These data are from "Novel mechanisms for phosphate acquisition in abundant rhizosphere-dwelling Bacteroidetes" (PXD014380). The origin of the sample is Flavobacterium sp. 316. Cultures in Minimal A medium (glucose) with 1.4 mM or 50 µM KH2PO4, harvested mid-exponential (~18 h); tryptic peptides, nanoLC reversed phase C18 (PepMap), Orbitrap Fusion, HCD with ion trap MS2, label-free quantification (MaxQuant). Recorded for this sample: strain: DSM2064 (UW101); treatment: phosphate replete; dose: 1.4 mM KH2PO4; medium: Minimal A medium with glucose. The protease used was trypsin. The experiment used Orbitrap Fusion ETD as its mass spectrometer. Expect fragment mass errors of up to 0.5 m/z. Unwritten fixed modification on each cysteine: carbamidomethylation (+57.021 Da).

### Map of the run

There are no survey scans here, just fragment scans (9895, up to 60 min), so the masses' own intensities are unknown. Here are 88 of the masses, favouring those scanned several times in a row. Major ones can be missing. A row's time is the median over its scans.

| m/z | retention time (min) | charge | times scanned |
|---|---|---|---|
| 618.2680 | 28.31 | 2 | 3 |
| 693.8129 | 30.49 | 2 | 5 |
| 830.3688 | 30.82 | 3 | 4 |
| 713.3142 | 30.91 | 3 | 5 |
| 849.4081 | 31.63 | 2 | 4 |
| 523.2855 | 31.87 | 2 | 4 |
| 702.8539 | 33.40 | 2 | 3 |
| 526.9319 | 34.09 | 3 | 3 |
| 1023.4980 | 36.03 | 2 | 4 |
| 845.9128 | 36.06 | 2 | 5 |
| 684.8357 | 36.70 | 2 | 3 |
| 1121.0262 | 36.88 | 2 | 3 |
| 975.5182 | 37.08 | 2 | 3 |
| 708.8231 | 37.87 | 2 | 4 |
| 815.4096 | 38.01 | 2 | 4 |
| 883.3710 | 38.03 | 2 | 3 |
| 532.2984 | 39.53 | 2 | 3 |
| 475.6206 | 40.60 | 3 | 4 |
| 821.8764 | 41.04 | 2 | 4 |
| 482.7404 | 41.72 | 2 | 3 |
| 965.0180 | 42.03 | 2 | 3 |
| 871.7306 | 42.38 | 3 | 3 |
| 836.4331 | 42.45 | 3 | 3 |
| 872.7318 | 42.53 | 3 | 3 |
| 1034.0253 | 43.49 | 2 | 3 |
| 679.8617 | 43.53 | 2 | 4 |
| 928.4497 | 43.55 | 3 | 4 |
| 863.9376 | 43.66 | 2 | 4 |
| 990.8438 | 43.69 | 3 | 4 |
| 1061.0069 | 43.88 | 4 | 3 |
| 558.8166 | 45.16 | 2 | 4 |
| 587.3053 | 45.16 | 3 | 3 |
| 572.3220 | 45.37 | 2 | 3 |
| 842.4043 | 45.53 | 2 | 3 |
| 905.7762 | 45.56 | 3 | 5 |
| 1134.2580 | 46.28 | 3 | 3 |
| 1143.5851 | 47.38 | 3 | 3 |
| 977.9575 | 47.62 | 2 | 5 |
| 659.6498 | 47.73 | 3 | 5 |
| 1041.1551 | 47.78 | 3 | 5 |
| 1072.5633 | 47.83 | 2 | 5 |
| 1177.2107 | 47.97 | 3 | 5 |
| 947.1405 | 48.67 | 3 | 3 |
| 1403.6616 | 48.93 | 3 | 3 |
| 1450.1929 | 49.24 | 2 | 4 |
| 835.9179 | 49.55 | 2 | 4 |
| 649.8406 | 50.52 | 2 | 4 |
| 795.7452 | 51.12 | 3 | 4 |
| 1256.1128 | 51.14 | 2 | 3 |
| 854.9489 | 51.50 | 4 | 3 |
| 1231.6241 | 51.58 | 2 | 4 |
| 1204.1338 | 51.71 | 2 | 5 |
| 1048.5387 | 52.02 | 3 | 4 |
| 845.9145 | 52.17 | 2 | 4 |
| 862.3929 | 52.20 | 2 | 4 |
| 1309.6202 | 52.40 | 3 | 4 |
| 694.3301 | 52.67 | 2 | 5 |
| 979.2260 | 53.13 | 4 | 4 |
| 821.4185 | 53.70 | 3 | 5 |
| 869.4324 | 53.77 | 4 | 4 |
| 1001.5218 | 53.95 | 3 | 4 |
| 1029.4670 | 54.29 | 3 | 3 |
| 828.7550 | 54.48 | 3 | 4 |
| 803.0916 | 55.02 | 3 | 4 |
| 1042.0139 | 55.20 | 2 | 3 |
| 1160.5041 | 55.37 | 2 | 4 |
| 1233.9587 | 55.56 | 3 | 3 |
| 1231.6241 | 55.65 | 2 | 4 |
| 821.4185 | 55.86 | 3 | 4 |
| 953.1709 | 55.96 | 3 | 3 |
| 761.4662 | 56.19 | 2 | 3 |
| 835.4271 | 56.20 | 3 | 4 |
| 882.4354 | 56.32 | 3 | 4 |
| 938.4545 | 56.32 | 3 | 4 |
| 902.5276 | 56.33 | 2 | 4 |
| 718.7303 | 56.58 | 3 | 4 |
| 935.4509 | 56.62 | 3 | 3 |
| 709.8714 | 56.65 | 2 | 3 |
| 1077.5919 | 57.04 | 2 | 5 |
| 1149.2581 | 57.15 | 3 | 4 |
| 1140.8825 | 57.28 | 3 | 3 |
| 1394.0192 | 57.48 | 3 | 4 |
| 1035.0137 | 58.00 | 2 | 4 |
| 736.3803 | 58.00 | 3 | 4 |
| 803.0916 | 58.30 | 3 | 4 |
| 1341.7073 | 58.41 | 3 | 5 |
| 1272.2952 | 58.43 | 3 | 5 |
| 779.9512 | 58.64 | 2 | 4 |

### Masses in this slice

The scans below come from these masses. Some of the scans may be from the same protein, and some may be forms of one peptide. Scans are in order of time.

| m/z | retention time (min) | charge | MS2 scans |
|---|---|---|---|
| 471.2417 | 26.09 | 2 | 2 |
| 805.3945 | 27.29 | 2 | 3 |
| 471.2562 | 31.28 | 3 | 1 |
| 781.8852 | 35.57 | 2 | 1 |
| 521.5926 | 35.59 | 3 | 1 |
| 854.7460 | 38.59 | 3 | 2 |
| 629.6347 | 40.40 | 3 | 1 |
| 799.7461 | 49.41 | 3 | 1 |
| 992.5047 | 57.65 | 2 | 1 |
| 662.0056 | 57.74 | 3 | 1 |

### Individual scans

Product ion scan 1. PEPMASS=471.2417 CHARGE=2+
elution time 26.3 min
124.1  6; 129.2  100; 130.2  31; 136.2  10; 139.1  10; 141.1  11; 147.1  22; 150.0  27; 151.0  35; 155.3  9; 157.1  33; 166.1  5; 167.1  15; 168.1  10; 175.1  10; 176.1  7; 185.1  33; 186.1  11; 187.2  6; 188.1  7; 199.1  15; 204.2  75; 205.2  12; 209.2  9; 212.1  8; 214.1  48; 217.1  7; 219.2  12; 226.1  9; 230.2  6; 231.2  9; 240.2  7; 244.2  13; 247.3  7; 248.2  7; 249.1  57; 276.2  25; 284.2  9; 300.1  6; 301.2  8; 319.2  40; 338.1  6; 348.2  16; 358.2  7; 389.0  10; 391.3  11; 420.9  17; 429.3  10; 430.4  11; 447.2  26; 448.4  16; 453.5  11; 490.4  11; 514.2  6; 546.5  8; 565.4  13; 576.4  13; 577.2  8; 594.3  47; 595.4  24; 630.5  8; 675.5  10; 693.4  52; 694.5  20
Annotated peaks: 129.2 is y1-H2O, 204.2 is y2, 249.1 is b2, 693.4 is y6, 594.3 is y5, 319.2 is y3, 447.2 is y4, 595.4 is y5 13C, 147.1 is y1, 694.5 is y6 13C, 420.9 is y7²⁺, 348.2 is b3, 429.3 is y4-H2O
Rank 1: TM[+15.9949]VFKDGK 99%
From: Uncharacterized protein (NU08_0767, A0A444W259, Flavobacterium anhuiense)

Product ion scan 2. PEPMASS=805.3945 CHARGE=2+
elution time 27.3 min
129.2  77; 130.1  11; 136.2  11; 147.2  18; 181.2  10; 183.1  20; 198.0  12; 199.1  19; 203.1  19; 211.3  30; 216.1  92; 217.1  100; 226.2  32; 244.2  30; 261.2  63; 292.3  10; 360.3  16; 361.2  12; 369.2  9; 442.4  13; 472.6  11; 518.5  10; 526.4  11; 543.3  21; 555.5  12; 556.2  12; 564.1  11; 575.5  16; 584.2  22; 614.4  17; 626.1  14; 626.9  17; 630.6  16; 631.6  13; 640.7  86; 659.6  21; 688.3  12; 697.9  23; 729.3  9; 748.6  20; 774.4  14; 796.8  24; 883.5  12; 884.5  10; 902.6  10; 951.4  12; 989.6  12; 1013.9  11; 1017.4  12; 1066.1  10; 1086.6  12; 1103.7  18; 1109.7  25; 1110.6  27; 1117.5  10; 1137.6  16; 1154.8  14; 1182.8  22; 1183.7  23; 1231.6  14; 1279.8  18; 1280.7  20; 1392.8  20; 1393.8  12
Annotated peaks: 216.1 is b2, 129.2 is y1-H2O, 261.2 is y2, 244.2 is y2-NH3, 697.9 is y12²⁺, 199.1 is b2-NH3, 147.2 is y1, 1103.7 is y10, 1137.6 is b10, 360.3 is y3, 774.4 is y7, 1231.6 is y11, 989.6 is y9, 198.0 is b2-H2O, 951.4 is b8, 136.2 is imm. Y, 902.6 is y8
Rank 1: TNYQNSKDGEIVNK 99%
From: Uncharacterized protein (NU08_0767, A0A444W259, Flavobacterium anhuiense)

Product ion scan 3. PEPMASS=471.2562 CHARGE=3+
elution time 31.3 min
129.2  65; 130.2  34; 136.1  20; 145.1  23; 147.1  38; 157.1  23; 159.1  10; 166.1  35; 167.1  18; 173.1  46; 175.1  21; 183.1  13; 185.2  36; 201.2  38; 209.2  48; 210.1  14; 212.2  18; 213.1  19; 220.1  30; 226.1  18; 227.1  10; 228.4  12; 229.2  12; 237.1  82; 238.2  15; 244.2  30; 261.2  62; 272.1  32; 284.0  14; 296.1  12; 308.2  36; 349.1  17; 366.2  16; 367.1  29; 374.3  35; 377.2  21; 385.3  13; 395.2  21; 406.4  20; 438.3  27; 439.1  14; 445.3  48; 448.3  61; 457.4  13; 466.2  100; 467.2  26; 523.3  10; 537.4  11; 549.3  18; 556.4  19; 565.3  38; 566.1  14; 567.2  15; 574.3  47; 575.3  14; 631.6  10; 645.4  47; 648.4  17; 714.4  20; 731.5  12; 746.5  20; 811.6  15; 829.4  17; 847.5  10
Annotated peaks: 466.2 is b5, 237.1 is b2, 129.2 is y1-H2O, 261.2 is y2, 445.3 is y4, 209.2 is a2, 574.3 is y5, 645.4 is y6, 565.3 is b6, 147.1 is y1, 308.2 is b3, 374.3 is y3, 438.3 is a5 or y13³⁺, 467.2 is b5 13C, 395.2 is b4, 377.2 is b4-H2O, 746.5 is y7, 575.3 is y5 13C, 566.1 is b6 13C, 847.5 is y8
Rank 1: VHASAVTTAEALNK 99%
From: Glycine dehydrogenase (decarboxylating) (gcvP, A0A444VWM7, Flavobacterium anhuiense)

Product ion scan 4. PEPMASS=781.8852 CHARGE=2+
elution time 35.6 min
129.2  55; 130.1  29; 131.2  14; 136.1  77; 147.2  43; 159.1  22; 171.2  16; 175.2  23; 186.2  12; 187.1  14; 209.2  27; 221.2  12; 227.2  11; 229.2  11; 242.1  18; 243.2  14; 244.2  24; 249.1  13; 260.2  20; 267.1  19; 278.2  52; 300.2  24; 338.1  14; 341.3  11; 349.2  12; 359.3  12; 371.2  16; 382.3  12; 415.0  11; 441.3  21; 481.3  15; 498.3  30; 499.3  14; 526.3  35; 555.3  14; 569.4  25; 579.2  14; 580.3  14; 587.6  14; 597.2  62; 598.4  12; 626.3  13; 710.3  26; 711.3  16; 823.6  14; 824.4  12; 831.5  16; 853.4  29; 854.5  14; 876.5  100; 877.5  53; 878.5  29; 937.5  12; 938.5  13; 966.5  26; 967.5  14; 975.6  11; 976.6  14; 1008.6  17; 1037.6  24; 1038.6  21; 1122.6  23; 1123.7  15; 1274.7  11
Annotated peaks: 136.1 is imm. Y, 597.2 is b6, 129.2 is y1-H2O, 278.2 is y2, 147.2 is y1, 526.3 is b5, 498.3 is a5, 853.4 is y7, 710.3 is b7, 966.5 is y8, 569.4 is a6, 1037.6 is y9, 1122.6 is b11, 159.1 is b2, 441.3 is y3, 1038.6 is y9 13C, 260.2 is b3, 242.1 is b3-H2O, 1008.6 is b10, 371.2 is b4-H2O, 1123.7 is b11 13C, 579.2 is b6-H2O, 823.6 is b8, 555.3 is y4, 967.5 is y8 13C, 854.5 is y7 13C, 626.3 is y5, 598.4 is b6 13C, 937.5 is b9
Rank 1: SATEHAILNANYMK 90%
From: Glycine dehydrogenase (decarboxylating) (gcvP, A0A444VWM7, Flavobacterium anhuiense)

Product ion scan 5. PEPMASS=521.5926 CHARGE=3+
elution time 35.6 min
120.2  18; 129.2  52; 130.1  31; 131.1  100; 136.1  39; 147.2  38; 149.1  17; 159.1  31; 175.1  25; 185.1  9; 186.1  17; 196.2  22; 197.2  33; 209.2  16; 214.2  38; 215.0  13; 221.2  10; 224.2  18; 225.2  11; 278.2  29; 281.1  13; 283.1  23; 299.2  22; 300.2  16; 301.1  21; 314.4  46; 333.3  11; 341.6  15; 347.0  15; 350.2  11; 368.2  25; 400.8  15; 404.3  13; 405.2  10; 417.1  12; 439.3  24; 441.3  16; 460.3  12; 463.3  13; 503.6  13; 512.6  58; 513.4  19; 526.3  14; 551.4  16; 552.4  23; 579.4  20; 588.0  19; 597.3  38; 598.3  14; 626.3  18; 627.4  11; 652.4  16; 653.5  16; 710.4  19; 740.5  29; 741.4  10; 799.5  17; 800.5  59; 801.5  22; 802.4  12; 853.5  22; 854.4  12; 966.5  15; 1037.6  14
The same neutral mass as scan 4, in a different charge state and at about the same time. Shared peaks include scan 4's b7, y1, y2, y3, y5, y7, y8 and y9.
Annotated peaks: 131.1 is a2, 129.2 is y1-H2O, 136.1 is imm. Y, 147.2 is y1, 597.3 is b6, 159.1 is b2, 740.5 is y6, 278.2 is y2, 299.2 is b6²⁺, 853.5 is y7, 588.0 is y10²⁺, 710.4 is b7, 626.3 is y5, 652.4 is y11²⁺, 441.3 is y3, 966.5 is y8, 1037.6 is y9, 598.3 is b6 13C, 526.3 is b5, 854.4 is y7 13C, 460.3 is b9-H2O²⁺, 221.2 is y3²⁺, 741.4 is y6 13C
Rank 1: SATEHAILNANYMK 90%
From: Glycine dehydrogenase (decarboxylating) (gcvP, A0A444VWM7, Flavobacterium anhuiense)

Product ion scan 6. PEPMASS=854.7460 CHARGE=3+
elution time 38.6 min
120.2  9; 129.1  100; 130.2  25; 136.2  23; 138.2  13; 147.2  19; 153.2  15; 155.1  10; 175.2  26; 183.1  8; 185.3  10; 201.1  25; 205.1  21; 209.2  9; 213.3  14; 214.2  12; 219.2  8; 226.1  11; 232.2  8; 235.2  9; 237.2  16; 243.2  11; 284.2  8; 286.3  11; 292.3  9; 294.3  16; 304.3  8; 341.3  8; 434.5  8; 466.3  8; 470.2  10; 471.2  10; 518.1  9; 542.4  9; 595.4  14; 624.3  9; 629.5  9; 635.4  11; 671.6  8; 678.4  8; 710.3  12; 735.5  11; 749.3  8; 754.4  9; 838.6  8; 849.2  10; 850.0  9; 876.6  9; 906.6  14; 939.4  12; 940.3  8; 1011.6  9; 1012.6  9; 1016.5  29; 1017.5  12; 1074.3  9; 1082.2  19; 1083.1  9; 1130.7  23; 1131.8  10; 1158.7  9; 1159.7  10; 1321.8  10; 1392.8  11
Annotated peaks: 175.2 is y1, 1130.7 is b21²⁺, 136.2 is imm. Y, 205.1 is b2, 595.4 is y4, 710.3 is y5, 939.4 is y7, 286.3 is b3-H2O or y2-NH3, 120.2 is imm. F, 466.3 is y3, 940.3 is y7 13C, 838.6 is y6, 304.3 is b3
Rank 1: FGVPMGYGGPHAAYFATKDEYKR 90%
From: Glycine dehydrogenase (decarboxylating) (gcvP, A0A444VWM7, Flavobacterium anhuiense)

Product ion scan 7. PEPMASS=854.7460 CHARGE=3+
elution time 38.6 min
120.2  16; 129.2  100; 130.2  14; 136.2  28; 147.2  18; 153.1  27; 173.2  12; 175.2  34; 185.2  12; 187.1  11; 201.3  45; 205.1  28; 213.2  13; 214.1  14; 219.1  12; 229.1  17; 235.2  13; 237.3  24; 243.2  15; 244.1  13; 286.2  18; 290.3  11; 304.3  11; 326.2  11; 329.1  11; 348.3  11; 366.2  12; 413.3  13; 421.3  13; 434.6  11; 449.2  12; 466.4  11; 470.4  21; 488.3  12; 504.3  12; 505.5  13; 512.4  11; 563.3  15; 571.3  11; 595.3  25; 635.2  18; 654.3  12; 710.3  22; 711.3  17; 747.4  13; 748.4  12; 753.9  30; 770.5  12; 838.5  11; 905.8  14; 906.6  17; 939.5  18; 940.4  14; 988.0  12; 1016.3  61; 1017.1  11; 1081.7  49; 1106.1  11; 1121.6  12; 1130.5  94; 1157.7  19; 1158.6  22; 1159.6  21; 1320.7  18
The same precursor as scan 6 and at about the same time. The peaks in common include scan 6's b2, b3, y1, y3, y4, y5, y6 and y7.
Annotated peaks: 1016.3 is y18²⁺, 1081.7 is y19²⁺, 201.3 is b4²⁺, 175.2 is y1, 753.9 is y20³⁺, 136.2 is imm. Y, 205.1 is b2, 595.3 is y4, 710.3 is y5, 470.4 is y7²⁺, 1157.7 is y9, 939.5 is y7, 1320.7 is y10, 286.2 is y2-NH3 or b3-H2O, 504.3 is a5, 466.4 is y3, 571.3 is b6-H2O, 304.3 is b3, 187.1 is b2-H2O, 838.5 is y6
Rank 1: FGVPMGYGGPHAAYFATKDEYKR 99%
From: Glycine dehydrogenase (decarboxylating) (gcvP, A0A444VWM7, Flavobacterium anhuiense)

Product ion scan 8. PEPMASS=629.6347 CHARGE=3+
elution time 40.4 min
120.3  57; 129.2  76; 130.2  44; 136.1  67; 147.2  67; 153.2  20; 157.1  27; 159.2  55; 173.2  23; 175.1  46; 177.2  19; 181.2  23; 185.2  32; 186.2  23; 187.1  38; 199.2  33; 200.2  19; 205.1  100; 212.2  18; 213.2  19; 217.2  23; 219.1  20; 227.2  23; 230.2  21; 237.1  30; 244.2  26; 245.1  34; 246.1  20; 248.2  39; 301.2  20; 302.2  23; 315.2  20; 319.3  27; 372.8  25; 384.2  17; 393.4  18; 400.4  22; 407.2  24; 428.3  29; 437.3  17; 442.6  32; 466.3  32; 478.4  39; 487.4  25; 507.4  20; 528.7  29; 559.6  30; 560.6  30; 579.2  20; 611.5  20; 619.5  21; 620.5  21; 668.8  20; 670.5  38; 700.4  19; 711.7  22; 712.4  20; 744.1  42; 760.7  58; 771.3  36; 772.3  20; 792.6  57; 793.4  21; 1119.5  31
Relative to scan 7, this peptide measures about 675.33 Da lighter. Shared peaks include scan 7's b2. Shifted by that mass, divided by the ion's charge: that scan's y19²⁺ to 744.1 (y14²⁺ here), y20³⁺ to 528.7 (y15³⁺ here).
Annotated peaks: 205.1 is b2, 129.2 is y1-H2O, 136.1 is imm. Y, 147.2 is y1, 792.6 is y15²⁺, 744.1 is y14²⁺, 248.2 is y2, 670.5 is y13²⁺, 771.3 is y7, 466.3 is y4, 1119.5 is y11, 560.6 is y11²⁺, 528.7 is y15³⁺, 428.3 is y12³⁺, 319.3 is y3, 302.2 is y3-NH3, 711.7 is b14²⁺, 230.2 is y2-H2O, 772.3 is y7 13C, 301.2 is y3-H2O, 315.2 is y5²⁺, 700.4 is y6, 177.2 is a2
Rank 1: FGVPM[+15.9949]GYGGPHAAYFATK 99%
From: Glycine dehydrogenase (decarboxylating) (gcvP, A0A444VWM7, Flavobacterium anhuiense)

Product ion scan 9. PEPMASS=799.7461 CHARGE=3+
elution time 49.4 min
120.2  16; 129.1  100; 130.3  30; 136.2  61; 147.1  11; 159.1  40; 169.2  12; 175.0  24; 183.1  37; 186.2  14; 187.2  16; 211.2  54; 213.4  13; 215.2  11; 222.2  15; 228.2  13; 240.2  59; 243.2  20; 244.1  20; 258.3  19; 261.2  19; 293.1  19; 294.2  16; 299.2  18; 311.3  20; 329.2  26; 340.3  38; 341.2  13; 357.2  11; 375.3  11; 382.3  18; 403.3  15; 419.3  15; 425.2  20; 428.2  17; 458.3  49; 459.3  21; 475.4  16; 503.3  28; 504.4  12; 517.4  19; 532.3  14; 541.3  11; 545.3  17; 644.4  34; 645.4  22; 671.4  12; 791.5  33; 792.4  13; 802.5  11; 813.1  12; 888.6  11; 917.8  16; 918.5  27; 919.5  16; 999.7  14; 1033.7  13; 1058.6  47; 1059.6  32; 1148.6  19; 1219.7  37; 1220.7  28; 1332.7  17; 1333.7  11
Annotated peaks: 136.2 is imm. Y, 240.2 is b2-H2O, 458.3 is y4, 159.1 is imm. W, 1219.7 is y10, 644.4 is y5, 791.5 is y6, 1220.7 is y10 13C, 329.2 is b3, 175.0 is y1, 459.3 is y4 13C, 311.3 is b3-H2O, 517.4 is y8²⁺, 258.3 is b2, 1148.6 is y9, 382.3 is b4-H2O, 1332.7 is y11, 545.3 is b5-H2O, 120.2 is imm. F, 999.7 is y16²⁺, 792.4 is y6 13C, 1033.7 is y8, 813.1 is y13²⁺, 1333.7 is y11 13C
Rank 1: EKAAYPLEYIADNKFWPSVR 99%
From: a variant or close relative of Glycine dehydrogenase (decarboxylating) (gcvP, A0A444VWM7, Flavobacterium anhuiense)

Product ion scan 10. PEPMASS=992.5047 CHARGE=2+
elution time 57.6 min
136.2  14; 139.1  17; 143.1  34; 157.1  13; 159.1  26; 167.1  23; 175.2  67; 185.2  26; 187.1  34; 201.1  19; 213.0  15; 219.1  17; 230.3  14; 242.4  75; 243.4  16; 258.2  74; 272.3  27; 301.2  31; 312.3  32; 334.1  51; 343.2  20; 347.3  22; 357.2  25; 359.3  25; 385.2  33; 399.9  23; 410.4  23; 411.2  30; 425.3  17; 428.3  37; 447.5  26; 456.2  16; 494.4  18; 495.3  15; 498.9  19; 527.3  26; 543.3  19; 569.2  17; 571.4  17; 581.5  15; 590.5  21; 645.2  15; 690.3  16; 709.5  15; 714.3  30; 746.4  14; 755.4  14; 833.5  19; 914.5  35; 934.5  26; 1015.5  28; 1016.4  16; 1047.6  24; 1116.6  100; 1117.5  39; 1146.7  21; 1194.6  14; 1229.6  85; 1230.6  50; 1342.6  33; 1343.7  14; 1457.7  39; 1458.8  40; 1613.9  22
Annotated peaks: 1116.6 is y10, 1229.6 is y11, 258.2 is b3, 175.2 is y1, 1230.6 is y11 13C, 1458.8 is y13 13C, 1457.7 is y13, 1117.5 is y10 13C, 428.3 is b5, 914.5 is y8, 187.1 is b2, 1342.6 is y12, 714.3 is y6, 411.2 is b5-NH3, 1015.5 is y9, 159.1 is a2, 527.3 is b6, 410.4 is b5-H2O, 1613.9 is y15, 347.3 is y3, 343.2 is a4, 494.4 is y4, 1016.4 is y9 13C, 755.4 is b8, 1343.7 is y12 13C, 136.2 is imm. Y, 157.1 is y1-H2O
Rank 1: ADALGVDIITTSLGYFGDR 99%
From: Por secretion system C-terminal sorting domain-containing protein (SAMN02927916_1523, A0ABY0LIW0, Flavobacterium anhuiense)

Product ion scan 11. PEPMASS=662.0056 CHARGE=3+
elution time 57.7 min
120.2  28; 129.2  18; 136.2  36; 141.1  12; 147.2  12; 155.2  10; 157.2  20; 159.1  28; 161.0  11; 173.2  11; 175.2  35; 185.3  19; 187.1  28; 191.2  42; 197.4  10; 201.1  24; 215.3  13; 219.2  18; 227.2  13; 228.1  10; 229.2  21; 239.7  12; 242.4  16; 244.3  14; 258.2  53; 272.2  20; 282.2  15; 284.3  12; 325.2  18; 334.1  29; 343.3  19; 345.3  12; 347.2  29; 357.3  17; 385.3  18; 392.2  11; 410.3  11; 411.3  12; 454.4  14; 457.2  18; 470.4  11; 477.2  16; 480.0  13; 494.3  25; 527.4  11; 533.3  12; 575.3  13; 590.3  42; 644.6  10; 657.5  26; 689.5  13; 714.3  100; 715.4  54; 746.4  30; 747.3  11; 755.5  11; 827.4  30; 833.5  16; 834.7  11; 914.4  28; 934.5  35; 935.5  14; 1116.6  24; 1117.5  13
The same neutral mass as scan 10, in a different charge state and at about the same time. Shared peaks include scan 10's b6, b8, y1, y3, y4, y6, y8 and y10.
Annotated peaks: 714.3 is y6, 715.4 is y6 13C, 258.2 is b3, 136.2 is imm. Y, 175.2 is y1, 827.4 is y7, 347.2 is y3, 159.1 is a2, 120.2 is imm. F, 187.1 is b2, 914.4 is y8, 657.5 is y5, 494.3 is y4, 1116.6 is y10, 272.2 is y2-H2O, 477.2 is y4-NH3, 1117.5 is y10 13C, 527.4 is b6, 755.5 is b8
Rank 1: ADALGVDIITTSLGYFGDR 99%
From: Por secretion system C-terminal sorting domain-containing protein (SAMN02927916_1523, A0ABY0LIW0, Flavobacterium anhuiense)

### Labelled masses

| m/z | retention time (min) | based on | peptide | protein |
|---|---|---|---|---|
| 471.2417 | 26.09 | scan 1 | TM[+15.9949]VFKDGK | Uncharacterized protein (A0A444W259) |
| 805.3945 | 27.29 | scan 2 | TNYQNSKDGEIVNK | Uncharacterized protein (A0A444W259) |
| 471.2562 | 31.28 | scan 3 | VHASAVTTAEALNK | gcvP |
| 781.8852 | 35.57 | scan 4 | SATEHAILNANYMK | gcvP |
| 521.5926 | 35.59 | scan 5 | SATEHAILNANYMK | gcvP |
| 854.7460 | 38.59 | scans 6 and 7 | FGVPMGYGGPHAAYFATKDEYKR | gcvP |
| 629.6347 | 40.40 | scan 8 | FGVPM[+15.9949]GYGGPHAAYFATK | gcvP |
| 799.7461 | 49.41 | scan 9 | EKAAYPLEYIADNKFWPSVR | a variant or close relative of gcvP |
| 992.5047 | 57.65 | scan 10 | ADALGVDIITTSLGYFGDR | Por secretion system C-terminal sorting domain-containing protein (A0ABY0LIW0) |
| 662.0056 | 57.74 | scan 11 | ADALGVDIITTSLGYFGDR | Por secretion system C-terminal sorting domain-containing protein (A0ABY0LIW0) |

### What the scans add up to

- Scans 1 and 2: 2 peptides of Uncharacterized protein (NU08_0767, A0A444W259, Flavobacterium anhuiense). These scans cover residues 33-54 of its 285 residues.
- Scans 3, 4, 5, 6, 7, 8 and 9: 5 peptides of Glycine dehydrogenase (decarboxylating) (gcvP, A0A444VWM7, Flavobacterium anhuiense) or of its close relatives.